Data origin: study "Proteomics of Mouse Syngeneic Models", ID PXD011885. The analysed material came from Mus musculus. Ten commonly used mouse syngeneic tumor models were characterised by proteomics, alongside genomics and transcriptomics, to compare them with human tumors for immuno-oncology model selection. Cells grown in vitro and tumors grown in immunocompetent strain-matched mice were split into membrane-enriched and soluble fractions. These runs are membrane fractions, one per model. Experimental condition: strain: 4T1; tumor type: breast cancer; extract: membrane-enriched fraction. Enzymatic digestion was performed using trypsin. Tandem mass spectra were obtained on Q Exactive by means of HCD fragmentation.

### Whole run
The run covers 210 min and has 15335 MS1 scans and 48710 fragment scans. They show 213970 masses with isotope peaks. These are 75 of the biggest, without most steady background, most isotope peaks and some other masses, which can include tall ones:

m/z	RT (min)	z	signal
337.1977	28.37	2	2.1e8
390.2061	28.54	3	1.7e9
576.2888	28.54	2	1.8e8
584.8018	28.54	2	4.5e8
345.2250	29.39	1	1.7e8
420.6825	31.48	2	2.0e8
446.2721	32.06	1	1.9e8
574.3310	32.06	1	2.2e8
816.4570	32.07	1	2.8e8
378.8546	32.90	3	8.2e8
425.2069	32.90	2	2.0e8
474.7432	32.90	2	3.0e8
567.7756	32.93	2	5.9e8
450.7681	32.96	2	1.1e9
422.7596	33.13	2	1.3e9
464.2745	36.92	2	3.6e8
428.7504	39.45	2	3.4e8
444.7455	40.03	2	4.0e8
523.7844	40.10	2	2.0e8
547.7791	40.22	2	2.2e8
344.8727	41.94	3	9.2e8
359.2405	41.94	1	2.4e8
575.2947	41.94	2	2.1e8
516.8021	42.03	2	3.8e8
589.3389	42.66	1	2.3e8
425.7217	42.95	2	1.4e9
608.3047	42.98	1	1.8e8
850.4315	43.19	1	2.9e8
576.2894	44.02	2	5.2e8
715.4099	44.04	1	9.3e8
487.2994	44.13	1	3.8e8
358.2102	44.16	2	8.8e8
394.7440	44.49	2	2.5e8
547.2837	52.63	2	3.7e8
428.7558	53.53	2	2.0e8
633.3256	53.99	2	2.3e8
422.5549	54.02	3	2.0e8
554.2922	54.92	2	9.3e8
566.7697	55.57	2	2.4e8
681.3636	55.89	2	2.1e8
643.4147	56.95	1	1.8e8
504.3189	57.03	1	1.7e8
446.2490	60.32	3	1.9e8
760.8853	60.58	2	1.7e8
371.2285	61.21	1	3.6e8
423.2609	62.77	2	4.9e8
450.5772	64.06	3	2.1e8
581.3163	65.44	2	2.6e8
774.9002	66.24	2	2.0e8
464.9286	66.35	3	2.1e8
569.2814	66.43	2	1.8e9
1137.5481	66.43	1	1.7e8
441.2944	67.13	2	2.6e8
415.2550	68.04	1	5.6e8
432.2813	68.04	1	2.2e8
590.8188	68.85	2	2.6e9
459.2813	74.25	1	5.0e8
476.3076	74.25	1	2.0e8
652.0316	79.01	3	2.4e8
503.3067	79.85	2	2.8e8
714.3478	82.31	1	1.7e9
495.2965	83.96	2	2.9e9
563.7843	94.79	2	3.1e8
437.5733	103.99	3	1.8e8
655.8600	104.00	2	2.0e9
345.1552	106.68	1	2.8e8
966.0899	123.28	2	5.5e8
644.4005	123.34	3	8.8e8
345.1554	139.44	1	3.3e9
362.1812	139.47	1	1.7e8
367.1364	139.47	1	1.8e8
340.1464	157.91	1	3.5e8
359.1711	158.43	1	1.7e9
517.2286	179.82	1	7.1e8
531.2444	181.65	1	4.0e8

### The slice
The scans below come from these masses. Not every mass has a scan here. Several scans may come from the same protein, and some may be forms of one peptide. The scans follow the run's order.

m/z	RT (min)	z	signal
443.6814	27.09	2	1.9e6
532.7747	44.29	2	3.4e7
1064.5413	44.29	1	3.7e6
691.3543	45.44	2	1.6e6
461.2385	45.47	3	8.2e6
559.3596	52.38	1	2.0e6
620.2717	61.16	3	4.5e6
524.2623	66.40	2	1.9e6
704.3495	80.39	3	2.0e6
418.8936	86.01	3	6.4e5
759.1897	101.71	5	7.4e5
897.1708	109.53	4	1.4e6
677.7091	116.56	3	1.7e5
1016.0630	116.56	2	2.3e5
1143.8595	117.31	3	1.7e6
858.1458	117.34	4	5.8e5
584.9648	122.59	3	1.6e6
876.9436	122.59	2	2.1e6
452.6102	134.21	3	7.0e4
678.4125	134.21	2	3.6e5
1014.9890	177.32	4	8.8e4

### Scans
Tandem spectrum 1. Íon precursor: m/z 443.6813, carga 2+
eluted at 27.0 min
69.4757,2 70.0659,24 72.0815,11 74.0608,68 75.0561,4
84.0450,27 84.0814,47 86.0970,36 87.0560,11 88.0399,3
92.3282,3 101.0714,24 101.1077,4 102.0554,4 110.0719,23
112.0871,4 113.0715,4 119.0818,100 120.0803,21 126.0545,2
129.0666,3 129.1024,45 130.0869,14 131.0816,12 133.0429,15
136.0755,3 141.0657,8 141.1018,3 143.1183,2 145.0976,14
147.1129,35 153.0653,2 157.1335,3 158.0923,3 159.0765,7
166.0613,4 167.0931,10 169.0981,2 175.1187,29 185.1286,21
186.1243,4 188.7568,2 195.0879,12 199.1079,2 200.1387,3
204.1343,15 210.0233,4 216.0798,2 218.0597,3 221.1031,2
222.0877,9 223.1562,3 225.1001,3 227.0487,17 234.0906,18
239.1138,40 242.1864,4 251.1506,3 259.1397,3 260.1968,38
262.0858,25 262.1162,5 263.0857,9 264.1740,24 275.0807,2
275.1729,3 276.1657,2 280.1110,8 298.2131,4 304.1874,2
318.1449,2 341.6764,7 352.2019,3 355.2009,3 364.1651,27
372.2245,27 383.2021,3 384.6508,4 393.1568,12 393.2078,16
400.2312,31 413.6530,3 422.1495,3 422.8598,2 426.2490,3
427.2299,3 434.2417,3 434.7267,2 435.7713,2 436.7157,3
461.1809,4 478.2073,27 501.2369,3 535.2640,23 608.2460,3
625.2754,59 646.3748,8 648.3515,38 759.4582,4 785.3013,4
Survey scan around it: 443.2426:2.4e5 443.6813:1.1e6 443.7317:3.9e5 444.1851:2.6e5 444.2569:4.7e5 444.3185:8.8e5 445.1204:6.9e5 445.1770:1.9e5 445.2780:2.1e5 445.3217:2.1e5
Peak labels:
y1	147.1129
y2	204.1343
y3	364.1651
y4	478.2073
y5	625.2754
y6	785.3013
y6++	393.1568
b2	262.0858
y1-H2O	129.1024
y1-NH3	130.0869
y2-H2O	186.1243
y4-NH3	461.1809
y5-NH3	608.2460
a1	74.0608
a2	234.0906
int C(cam)FN	422.1495
Imm-K-NH3	84.0814
Imm-N	87.0560
Imm-K	101.1077
Imm-F	120.0803
Imm-C(cam)	133.0429
First choice: TC(cam)FNC(cam)GK
Probability correct: 99%
Lower-ranked matches: none found

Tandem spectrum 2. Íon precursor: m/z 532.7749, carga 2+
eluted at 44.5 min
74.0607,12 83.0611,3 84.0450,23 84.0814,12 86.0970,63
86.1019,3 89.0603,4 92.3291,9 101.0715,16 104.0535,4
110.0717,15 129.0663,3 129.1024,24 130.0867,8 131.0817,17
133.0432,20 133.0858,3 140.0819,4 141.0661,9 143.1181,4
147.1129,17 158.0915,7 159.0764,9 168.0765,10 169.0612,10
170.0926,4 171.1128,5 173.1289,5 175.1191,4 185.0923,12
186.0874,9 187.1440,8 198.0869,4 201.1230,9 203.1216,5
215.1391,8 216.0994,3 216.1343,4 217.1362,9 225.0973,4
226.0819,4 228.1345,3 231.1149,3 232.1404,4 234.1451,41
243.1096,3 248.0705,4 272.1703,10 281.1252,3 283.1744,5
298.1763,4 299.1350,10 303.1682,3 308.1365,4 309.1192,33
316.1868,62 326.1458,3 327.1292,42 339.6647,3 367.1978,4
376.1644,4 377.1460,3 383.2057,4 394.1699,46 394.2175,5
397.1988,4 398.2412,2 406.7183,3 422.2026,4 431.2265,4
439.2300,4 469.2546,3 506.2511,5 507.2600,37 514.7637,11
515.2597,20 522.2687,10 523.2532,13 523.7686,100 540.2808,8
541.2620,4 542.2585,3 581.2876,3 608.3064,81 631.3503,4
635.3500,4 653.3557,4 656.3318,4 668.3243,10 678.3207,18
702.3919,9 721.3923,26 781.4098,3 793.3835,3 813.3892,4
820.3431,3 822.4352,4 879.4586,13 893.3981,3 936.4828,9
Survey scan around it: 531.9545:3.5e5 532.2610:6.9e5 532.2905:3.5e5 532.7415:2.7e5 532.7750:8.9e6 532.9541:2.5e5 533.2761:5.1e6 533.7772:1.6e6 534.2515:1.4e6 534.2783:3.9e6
Peak labels:
y1	147.1129
y2	234.1451
y4	507.2600
y5	608.3064
y6	721.3923
y7	822.4352
y8	879.4586
y9	936.4828
b2	186.0874
b3	243.1096
y1-H2O	129.1024
y1-NH3	130.0867
y2-H2O	216.1343
y3-H2O	376.1644
y3-NH3	377.1460
y8-H2O++	431.2265
b2-H2O	168.0765
b2-NH3	169.0612
b3-H2O	225.0973
b3-NH3	226.0819
b4-H2O	326.1458
b4-NH3	327.1292
b5-H2O	439.2300
b6-H2O	540.2808
b6-NH3	541.2620
b7-H2O	653.3557
b8-H2O	813.3892
a1	101.0715
a2	158.0915
precursor-H2O++	523.7686
int GT-CO	131.0817
int GT-H2O	141.0661
int GT	159.0764
int TL-CO	187.1440
int GGT-H2O	198.0869
int TL	215.1391
int GGT	216.0994
int C(cam)S	248.0705
int TLT-H2O	298.1763
int TLT	316.1868
Imm-T	74.0607
Imm-Q-NH3	84.0450
Imm-K-NH3	84.0814
Imm-L/I	86.0970
Imm-C(cam)	133.0432
First choice: QGGTLTLC(cam)SK
Probability correct: 99%
Lower-ranked matches: none found

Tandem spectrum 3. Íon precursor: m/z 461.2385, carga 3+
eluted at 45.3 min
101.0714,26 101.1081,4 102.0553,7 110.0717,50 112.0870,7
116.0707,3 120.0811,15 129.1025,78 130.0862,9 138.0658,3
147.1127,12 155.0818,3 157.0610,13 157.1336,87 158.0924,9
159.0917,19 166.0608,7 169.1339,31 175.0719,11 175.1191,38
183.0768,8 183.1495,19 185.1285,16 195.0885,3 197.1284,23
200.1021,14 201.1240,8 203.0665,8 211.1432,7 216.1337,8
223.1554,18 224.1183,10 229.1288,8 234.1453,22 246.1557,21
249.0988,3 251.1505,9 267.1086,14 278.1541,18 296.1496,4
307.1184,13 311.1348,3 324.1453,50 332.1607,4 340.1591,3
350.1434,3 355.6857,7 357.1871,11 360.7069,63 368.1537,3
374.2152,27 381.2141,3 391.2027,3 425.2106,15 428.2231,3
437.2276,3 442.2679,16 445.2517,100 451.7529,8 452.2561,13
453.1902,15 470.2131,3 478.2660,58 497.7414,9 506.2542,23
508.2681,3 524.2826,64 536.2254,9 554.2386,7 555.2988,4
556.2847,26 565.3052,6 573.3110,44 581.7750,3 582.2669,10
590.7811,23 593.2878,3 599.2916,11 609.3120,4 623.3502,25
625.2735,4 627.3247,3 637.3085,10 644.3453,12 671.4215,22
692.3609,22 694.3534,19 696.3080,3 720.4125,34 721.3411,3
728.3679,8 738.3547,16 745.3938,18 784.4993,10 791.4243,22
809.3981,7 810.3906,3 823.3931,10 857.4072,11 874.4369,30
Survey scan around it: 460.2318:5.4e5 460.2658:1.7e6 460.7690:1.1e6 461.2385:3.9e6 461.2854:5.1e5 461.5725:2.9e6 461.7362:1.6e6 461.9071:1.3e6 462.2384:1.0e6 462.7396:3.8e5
Peak labels:
y1	175.1191
y2	246.1557
y3	374.2152
y4	445.2517
y5	573.3110
y6	644.3453
y7	745.3938
y8	874.4369
y9++	506.2542
y10++	599.2916
b2	185.1285
b4	508.2681
b5	637.3085
b6	738.3547
b7	809.3981
y1-NH3	158.0924
y2-NH3	229.1288
y3-NH3	357.1871
y4-NH3	428.2231
y5-NH3	556.2847
y6-NH3	627.3247
y7-NH3	728.3679
y8-NH3	857.4072
y9-NH3++	497.7414
y10-NH3++	590.7811
a2	157.1336
a5	609.3120
int HET-H2O	350.1434
int HET	368.1537
int LWH	437.2276
int WHE	453.1902
int WHET	554.2386
Imm-Q	101.0714
Imm-E	102.0553
Imm-H	110.0717
Imm-R-NH3	112.0870
Imm-W	159.0917
First choice: ALWHETAQAQAR
Probability correct: 99%
Lower-ranked matches: none found

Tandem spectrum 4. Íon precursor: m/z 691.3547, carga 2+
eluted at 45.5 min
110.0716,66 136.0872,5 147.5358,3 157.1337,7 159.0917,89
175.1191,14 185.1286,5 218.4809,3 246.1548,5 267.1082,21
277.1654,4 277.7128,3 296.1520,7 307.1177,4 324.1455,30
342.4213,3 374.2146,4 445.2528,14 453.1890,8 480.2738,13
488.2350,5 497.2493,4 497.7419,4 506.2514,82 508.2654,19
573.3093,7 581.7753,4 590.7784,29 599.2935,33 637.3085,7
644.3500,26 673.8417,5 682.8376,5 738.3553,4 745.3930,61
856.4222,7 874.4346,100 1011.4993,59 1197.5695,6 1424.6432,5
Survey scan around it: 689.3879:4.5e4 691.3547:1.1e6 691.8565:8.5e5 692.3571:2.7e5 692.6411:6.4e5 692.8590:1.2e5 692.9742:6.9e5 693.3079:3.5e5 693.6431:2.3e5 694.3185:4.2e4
The same neutral mass as scan 3, at another charge and at about the same time. Recurring here: that scan's y3, y4, y5, y6, y7, y8, y9++ and y10++.
Peak labels:
y1	175.1191
y2	246.1548
y3	374.2146
y4	445.2528
y5	573.3093
y6	644.3500
y7	745.3930
y8	874.4346
y9	1011.4993
y9++	506.2514
y10	1197.5695
y10++	599.2935
b2	185.1286
b4	508.2654
b5	637.3085
b6	738.3553
y8-H2O	856.4222
y9-H2O++	497.2493
y9-NH3++	497.7419
y10-NH3++	590.7784
a2	157.1337
a4	480.2738
precursor-NH3++	682.8376
int HE	267.1082
int WH-CO	296.1520
int WH	324.1455
int WHE	453.1890
Imm-H	110.0716
Imm-W	159.0917
First choice: ALWHETAQAQAR
Probability correct: 99%
Lower-ranked matches: none found

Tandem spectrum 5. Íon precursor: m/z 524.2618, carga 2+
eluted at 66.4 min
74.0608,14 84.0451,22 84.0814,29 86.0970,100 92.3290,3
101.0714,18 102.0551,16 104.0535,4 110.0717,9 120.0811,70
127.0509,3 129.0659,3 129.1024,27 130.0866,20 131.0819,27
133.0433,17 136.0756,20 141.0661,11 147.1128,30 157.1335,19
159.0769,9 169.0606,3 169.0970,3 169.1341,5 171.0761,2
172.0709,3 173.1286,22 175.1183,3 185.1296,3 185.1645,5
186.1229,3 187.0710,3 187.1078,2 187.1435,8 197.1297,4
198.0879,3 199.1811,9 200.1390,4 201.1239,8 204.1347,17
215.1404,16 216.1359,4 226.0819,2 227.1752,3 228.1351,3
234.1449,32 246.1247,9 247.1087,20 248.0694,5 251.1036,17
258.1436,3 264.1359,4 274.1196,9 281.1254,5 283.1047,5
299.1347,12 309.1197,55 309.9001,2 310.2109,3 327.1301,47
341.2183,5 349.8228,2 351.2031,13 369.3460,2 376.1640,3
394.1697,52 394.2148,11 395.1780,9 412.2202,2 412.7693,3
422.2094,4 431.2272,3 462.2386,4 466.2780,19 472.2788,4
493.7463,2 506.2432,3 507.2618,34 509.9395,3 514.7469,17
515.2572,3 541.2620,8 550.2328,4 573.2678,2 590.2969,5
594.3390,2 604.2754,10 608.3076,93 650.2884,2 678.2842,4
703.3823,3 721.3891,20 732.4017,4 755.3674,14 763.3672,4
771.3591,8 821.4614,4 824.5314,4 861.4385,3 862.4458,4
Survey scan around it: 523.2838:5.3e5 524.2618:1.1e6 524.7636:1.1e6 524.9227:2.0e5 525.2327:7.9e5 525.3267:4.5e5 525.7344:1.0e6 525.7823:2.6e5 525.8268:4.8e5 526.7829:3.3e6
Compared with scan 2, the neutral mass is about 17.03 Da lighter. Recurring here: scan 2's y1, y2, y4, y5 and y6. Shifted by that mass: scan 2's b2 to 169.0606, b3 to 226.0819.
Peak labels:
y1	147.1128
y2	234.1449
y4	507.2618
y5	608.3076
y6	721.3891
b2	169.0606
b3	226.0819
b4	327.1301
b6	541.2620
y1-H2O	129.1024
y1-NH3	130.0866
y2-H2O	216.1359
y3-H2O	376.1640
y5-H2O	590.2969
y6-H2O	703.3823
y8-H2O++	431.2272
b4-H2O	309.1197
a1	84.0451
a2	141.0661
a3	198.0879
a4	299.1347
precursor-H2O++	515.2572
int GT-CO	131.0819
int GT	159.0769
int TL-CO	187.1435
int TL-H2O	197.1297
int TL	215.1404
int LC(cam)-CO	246.1247
int C(cam)S	248.0694
int LC(cam)	274.1196
Imm-T	74.0608
Imm-K-NH3	84.0814
Imm-L/I	86.0970
Imm-Q	101.0714
Imm-C(cam)	133.0433
First choice: (pyro)-QGGTLTLC(cam)SK
Probability correct: 99%
Lower-ranked matches: none found

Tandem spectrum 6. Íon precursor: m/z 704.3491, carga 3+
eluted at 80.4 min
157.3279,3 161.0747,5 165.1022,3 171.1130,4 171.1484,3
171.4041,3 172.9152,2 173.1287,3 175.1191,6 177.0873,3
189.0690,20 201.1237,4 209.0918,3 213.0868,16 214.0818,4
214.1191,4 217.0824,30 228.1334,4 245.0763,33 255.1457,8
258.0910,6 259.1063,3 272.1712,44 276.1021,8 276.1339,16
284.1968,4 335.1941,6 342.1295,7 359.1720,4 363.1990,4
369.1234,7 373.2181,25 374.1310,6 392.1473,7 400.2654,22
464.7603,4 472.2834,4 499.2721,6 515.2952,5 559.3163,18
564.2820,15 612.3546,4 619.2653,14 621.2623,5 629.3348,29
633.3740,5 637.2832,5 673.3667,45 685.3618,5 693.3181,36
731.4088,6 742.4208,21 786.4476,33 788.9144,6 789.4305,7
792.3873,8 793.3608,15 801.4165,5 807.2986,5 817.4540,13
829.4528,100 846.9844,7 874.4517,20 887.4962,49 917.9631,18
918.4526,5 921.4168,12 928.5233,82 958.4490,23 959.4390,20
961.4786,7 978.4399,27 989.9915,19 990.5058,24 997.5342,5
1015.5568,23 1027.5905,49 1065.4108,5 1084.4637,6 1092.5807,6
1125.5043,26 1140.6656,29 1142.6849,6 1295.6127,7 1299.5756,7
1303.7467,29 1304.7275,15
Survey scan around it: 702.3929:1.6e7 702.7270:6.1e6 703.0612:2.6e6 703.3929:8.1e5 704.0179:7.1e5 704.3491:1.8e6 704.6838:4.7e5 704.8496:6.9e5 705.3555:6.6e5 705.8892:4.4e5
Peak labels:
y3	400.2654
y4	515.2952
y5	629.3348
y6	742.4208
y7	829.4528
y8	928.5233
y8++	464.7603
y9	1027.5905
y10	1140.6656
y11	1303.7467
y13++	731.4088
y14++	788.9144
y16++	874.4517
y17++	917.9631
y18++	961.4786
y19++	989.9915
b2	189.0690
b3	276.1021
b9	807.2986
y6-NH3++	363.1990
b3-H2O	258.0910
b11-H2O	1065.4108
a2	161.0747
int SGND	374.1310
First choice: MGSSGNDSAYLVVSLNDRPK with an M+1 precursor
Probability correct: 99%
Lower-ranked matches: none found

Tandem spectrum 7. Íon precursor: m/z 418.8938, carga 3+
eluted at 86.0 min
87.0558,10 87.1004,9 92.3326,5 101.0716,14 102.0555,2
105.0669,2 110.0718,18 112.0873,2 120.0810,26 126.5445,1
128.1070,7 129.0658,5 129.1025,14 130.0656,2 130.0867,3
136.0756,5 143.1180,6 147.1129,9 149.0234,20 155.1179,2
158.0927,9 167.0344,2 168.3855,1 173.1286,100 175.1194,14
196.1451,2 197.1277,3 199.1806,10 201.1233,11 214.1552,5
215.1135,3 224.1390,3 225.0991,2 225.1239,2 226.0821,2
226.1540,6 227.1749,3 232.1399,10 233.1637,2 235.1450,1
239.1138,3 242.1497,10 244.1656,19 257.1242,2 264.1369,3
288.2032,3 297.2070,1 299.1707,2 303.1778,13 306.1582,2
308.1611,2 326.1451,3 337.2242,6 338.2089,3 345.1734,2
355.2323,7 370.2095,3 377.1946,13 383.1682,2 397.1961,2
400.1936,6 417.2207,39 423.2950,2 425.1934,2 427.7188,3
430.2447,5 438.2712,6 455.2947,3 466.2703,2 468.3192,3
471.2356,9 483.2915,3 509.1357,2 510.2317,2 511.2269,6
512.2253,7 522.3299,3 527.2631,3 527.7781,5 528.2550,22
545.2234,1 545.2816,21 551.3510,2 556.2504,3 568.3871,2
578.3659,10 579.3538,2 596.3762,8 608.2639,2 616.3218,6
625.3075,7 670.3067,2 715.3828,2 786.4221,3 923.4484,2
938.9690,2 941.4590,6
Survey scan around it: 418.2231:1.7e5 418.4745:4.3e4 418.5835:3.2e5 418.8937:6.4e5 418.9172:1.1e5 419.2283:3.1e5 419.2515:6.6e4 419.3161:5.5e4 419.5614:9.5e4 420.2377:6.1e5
Peak labels:
y1	147.1129
y2	244.1656
y3	430.2447
y4	616.3218
y5++	377.1946
y6++	427.7188
y7	941.4590
y7++	471.2356
y8++	527.7781
b2	201.1233
y1-H2O	129.1025
y1-NH3	130.0867
y2-H2O	226.1540
y7-H2O	923.4484
a2	173.1286
int STH	326.1451
int THW	425.1934
int STHW	512.2253
Imm-H	110.0718
First choice: SIISTHWWPK
Probability correct: 99%
Lower-ranked matches: none found

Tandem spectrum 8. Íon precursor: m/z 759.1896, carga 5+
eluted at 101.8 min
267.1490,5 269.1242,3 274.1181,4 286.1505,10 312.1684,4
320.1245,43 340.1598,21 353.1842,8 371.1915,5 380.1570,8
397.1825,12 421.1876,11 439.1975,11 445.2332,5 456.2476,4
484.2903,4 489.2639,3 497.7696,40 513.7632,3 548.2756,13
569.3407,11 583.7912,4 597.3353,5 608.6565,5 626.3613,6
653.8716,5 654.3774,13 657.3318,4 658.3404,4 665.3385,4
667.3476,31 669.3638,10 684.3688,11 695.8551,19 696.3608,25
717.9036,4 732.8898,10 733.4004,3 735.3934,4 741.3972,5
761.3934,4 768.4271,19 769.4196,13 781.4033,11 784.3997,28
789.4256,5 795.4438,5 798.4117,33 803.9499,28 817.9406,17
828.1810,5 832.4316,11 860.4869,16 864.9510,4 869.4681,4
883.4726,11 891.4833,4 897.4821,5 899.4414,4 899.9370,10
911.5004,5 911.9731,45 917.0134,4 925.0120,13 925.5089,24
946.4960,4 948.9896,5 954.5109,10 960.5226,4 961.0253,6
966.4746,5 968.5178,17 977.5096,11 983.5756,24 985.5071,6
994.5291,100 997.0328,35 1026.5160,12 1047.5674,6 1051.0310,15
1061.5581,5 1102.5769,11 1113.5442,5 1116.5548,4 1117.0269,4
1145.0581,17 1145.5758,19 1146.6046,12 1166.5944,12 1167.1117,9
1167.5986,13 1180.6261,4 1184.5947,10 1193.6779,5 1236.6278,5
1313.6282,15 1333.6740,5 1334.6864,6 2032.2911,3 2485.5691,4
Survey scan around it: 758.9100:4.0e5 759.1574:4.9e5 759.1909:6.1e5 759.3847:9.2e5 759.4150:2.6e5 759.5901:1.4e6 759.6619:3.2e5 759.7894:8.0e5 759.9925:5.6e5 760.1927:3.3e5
Peak labels:
y4	484.2903
y6	669.3638
y7	784.3997
y8	897.4821
y9	994.5291
y9++	497.7696
y12	1236.6278
y13	1333.6740
y13++	667.3476
y13+++	445.2332
y14++	695.8551
b3	320.1245
b20++	1051.0310
b21++	1116.5548
b22++	1145.0581
y9-NH3	977.5096
y9-NH3++	489.2639
y13-H2O++	658.3404
int GPGG	269.1242
int PGGQ	340.1598
y14++ M+1	696.3608
y13 M+1	1334.6864
First choice: GDFFPPERPQQLPHGLGGIGMGLGPGGQPIDANHLSK
Probability correct: 90%
Lower-ranked matches: none found

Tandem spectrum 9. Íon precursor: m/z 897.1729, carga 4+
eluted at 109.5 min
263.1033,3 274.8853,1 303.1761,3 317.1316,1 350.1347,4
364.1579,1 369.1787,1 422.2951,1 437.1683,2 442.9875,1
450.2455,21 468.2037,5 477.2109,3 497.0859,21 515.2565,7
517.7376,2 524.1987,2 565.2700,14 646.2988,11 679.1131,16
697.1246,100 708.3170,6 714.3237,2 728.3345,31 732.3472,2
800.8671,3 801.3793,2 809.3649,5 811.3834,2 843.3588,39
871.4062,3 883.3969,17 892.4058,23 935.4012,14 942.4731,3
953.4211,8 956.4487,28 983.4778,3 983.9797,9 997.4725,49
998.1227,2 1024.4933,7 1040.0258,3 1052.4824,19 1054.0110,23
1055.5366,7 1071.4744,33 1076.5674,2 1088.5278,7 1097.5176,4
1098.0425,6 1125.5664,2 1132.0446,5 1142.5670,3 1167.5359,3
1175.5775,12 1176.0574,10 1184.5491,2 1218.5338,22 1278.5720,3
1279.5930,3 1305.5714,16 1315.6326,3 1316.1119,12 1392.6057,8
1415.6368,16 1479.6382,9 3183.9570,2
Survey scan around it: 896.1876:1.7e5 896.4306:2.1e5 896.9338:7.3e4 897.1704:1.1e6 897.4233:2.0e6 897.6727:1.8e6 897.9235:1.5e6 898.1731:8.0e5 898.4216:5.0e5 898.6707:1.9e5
Peak labels:
y2	303.1761
y3	450.2455
y4	565.2700
y5	728.3345
y6	843.3588
y7	956.4487
y8	1071.4744
y9	1218.5338
y10	1305.5714
y11	1392.6057
y12	1479.6382
b5	515.2565
b6	646.2988
b7	809.3649
b9	953.4211
b9++	477.2109
b10	1052.4824
b12	1278.5720
b13	1415.6368
b13++	708.3170
b17++	892.4058
b19++	997.4725
b20++	1054.0110
b21++	1097.5176
b23++	1184.5491
b25++	1315.6326
b9-H2O	935.4012
b9-H2O++	468.2037
b10-H2O++	517.7376
b17-H2O++	883.3969
b21-H2O++	1088.5278
b22-H2O++	1132.0446
b23-H2O++	1175.5775
b23-NH3++	1176.0574
a10	1024.4933
int FD	263.1033
int SFD	350.1347
int PEH	364.1579
int PSPS	369.1787
int SSFD	437.1683
First choice: RSAAEMYGSVPEHPSPSPLLSSSFDLDYDFQR
Probability correct: 99%
Lower-ranked matches: none found

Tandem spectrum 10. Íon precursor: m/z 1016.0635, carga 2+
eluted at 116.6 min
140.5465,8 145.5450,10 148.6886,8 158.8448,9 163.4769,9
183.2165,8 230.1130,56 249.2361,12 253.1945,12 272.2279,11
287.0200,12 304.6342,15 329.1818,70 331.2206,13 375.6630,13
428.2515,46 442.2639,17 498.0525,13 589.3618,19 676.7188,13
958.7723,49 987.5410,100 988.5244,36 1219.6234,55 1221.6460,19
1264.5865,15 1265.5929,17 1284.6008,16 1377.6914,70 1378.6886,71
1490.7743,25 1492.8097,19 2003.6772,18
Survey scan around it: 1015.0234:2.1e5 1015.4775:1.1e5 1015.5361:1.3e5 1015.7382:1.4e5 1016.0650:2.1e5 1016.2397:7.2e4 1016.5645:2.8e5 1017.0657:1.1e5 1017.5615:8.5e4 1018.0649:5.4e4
Peak labels:
y5	589.3618
y9	987.5410
y11	1219.6234
y13	1377.6914
y14	1490.7743
b2	230.1130
b3	329.1818
b4	428.2515
y13 M+1	1378.6886
First choice: TQVVLLSATMPSDVLEVTK
Probability correct: 90%
Lower-ranked matches: none found

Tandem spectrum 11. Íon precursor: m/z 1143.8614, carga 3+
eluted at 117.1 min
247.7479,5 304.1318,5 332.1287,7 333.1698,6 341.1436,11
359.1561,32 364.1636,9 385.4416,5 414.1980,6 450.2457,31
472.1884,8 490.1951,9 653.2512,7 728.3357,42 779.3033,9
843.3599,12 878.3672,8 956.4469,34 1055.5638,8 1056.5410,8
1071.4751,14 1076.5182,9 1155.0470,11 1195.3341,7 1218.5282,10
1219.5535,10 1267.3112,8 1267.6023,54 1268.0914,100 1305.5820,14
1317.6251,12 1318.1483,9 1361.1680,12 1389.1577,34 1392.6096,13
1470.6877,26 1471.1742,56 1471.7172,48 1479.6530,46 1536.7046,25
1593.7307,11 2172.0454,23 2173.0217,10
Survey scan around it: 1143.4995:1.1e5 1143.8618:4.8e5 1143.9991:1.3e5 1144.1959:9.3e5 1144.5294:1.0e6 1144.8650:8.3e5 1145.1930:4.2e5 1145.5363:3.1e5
Compared with scan 9, the neutral mass is about 156.10 Da lighter. Shared peaks include that scan's y5, y6, y7, y8, y9, y10, y11 and y12. Shifted by that mass: that scan's b5 to 359.1561 (b4 here), b6 to 490.1951 (b5 here), b7 to 653.2512 (b6 here).
Peak labels:
y3	450.2457
y5	728.3357
y6	843.3599
y7	956.4469
y8	1071.4751
y9	1218.5282
y10	1305.5820
y11	1392.6096
y12	1479.6530
y22++	1267.6023
y25++	1389.1577
y26++	1470.6877
b4	359.1561
b5	490.1951
b6	653.2512
b4-H2O	341.1436
b5-H2O	472.1884
b8-H2O	779.3033
b9-H2O	878.3672
int AEM	332.1287
int PEH	364.1636
First choice: SAAEMYGSVPEHPSPSPLLSSSFDLDYDFQR
Probability correct: 90%
Lower-ranked matches: none found

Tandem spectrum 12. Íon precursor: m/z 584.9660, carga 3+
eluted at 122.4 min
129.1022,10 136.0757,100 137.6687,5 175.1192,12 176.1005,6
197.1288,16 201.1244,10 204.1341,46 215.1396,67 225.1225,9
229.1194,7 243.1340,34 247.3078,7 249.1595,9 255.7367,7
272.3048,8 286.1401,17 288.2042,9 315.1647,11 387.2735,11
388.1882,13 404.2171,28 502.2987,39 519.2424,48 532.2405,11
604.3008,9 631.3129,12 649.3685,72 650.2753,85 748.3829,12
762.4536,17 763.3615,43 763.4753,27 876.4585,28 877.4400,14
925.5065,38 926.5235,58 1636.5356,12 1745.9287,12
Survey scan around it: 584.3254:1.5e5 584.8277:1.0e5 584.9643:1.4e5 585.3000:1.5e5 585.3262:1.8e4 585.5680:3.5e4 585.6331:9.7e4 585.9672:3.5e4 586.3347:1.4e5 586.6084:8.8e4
Peak labels:
y2	204.1341
y4	404.2171
y5	519.2424
y6	650.2753
y7	763.3615
y8	876.4585
b3	286.1401
b7	748.3829
b8	877.4400
y3-H2O	315.1647
b6-H2O	631.3129
a2	129.1022
int VT	201.1244
int EV	229.1194
Imm-Y	136.0757
First choice: VGEVTYVELLMDAEGK
Probability correct: 99%
Lower-ranked matches: none found
Probable co-eluting peptide: ELYLFDVLR/2 at m/z 584.33, with y1 175.1192, b2 243.1340, y2 288.2042, y3 387.2735, y4 502.2987, y5 649.3685, y6 762.4536

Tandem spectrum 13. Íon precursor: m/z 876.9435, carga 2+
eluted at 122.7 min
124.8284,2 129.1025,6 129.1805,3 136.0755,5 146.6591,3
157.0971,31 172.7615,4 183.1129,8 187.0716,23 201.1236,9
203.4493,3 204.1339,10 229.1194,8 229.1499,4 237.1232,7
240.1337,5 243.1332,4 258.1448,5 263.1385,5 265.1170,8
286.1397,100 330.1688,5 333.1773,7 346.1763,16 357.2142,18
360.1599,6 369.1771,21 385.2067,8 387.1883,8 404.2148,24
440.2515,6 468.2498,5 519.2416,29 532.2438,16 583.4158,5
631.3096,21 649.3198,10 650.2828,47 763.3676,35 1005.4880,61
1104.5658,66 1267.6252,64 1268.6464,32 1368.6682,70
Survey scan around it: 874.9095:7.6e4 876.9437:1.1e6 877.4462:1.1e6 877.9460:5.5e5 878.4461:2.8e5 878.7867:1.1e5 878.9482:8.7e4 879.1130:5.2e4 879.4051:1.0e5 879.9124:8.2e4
The same neutral mass as scan 12, at another charge and at about the same time. Shared peaks include scan 12's b3, y2, y4, y5, y6 and y7.
Peak labels:
y2	204.1339
y3	333.1773
y4	404.2148
y5	519.2416
y6	650.2828
y7	763.3676
y9	1005.4880
y10	1104.5658
y11	1267.6252
y12	1368.6682
b2	157.0971
b3	286.1397
b4	385.2067
b6	649.3198
y4-NH3	387.1883
b5-H2O	468.2498
b6-H2O	631.3096
a2	129.1025
a3	258.1448
a4	357.2142
int VT-H2O	183.1129
int GE	187.0716
int VT	201.1236
int EV	229.1194
int TY-CO	237.1232
int EL	243.1332
int YV	263.1385
int TY	265.1170
int EVT	330.1688
int LMD	360.1599
Imm-Y	136.0755
First choice: VGEVTYVELLMDAEGK
Probability correct: 99%
Lower-ranked matches: none found

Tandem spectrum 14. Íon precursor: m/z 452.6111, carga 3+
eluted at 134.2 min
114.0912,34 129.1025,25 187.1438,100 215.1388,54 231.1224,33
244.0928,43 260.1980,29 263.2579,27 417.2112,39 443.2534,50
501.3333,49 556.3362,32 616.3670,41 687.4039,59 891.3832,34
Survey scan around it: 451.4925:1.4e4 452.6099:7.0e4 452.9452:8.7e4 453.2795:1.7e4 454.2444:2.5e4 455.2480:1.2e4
Peak labels:
y2	260.1980
y3++	187.1438
y5	501.3333
y6	616.3670
y7	687.4039
b2	215.1388
b4	443.2534
b5	556.3362
y1-H2O	129.1025
int ADG	244.0928
First choice: TLLDILADGAILK
Probability correct: 99%
Lower-ranked matches: none found

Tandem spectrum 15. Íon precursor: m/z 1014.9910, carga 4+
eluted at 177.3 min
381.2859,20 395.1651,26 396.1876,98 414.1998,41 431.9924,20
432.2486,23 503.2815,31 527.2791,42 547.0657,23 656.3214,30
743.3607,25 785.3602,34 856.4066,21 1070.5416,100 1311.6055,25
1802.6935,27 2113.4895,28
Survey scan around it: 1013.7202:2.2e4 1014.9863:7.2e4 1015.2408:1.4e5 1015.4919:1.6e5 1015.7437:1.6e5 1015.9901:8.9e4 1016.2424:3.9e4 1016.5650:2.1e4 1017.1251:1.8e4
Peak labels:
y4	432.2486
y5	503.2815
y11	1070.5416
b5	414.1998
b6	527.2791
b7	656.3214
b8	785.3602
b9	856.4066
b14	1311.6055
b5-H2O	396.1876
First choice: (ac)-AAATGLEEAVAPMGALC(cam)GLVQDFVMGQQEGPADQVAADVK
Probability correct: 60%
Lower-ranked matches: none found

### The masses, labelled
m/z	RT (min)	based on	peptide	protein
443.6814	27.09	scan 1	TC(cam)FNC(cam)GK	gag
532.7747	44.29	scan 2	QGGTLTLC(cam)SK	gag
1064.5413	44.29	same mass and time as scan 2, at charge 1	QGGTLTLC(cam)SK	gag
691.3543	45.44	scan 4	ALWHETAQAQAR	gag
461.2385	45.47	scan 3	ALWHETAQAQAR	gag
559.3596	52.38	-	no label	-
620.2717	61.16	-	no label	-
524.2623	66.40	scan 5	(pyro)-QGGTLTLC(cam)SK	gag
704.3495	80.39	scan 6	MGSSGNDSAYLVVSLNDRPK with an M+1 precursor	gag
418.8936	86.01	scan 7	SIISTHWWPK	gag
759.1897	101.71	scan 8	GDFFPPERPQQLPHGLGGIGMGLGPGGQPIDANHLSK	Hnrnpm
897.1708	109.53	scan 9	RSAAEMYGSVPEHPSPSPLLSSSFDLDYDFQR	Hnrnpc
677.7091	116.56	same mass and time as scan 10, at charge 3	TQVVLLSATMPSDVLEVTK	Eif4a1
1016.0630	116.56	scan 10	TQVVLLSATMPSDVLEVTK	Eif4a1
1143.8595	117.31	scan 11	SAAEMYGSVPEHPSPSPLLSSSFDLDYDFQR	Hnrnpc
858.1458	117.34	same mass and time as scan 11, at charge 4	SAAEMYGSVPEHPSPSPLLSSSFDLDYDFQR	Hnrnpc
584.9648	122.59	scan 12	VGEVTYVELLMDAEGK	Hnrnpm
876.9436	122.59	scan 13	VGEVTYVELLMDAEGK	Hnrnpm
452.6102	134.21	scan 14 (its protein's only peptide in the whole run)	TLLDILADGAILK	Exd2 (rests on one peptide)
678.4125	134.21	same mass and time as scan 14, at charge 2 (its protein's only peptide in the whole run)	TLLDILADGAILK	Exd2 (rests on one peptide)
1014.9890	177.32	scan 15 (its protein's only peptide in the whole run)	(ac)-AAATGLEEAVAPMGALC(cam)GLVQDFVMGQQEGPADQVAADVK (uncertain)	Mms19, if the peptide is right (rests on one peptide)

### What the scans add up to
- Scans 1, 2, 3, 4, 5, 6 and 7: 5 peptides of human endogenous retrovirus K endopeptidase (gag, Q61213). These scans cover residues 290-301, 459-465, 479-488, 661-680 and 701-710 of its 827 residues.
- Scans 8, 12 and 13: 2 peptides of Heterogeneous nuclear ribonucleoprotein M (Hnrnpm, Q9D0E1). These scans cover residues 94-109 and 285-321 of its 729 residues.
- Scans 9 and 11: 2 peptides of Heterogeneous nuclear ribonucleoproteins C1/C2 (Hnrnpc, Q9Z204). These scans cover residues 99-130 of its 313 residues.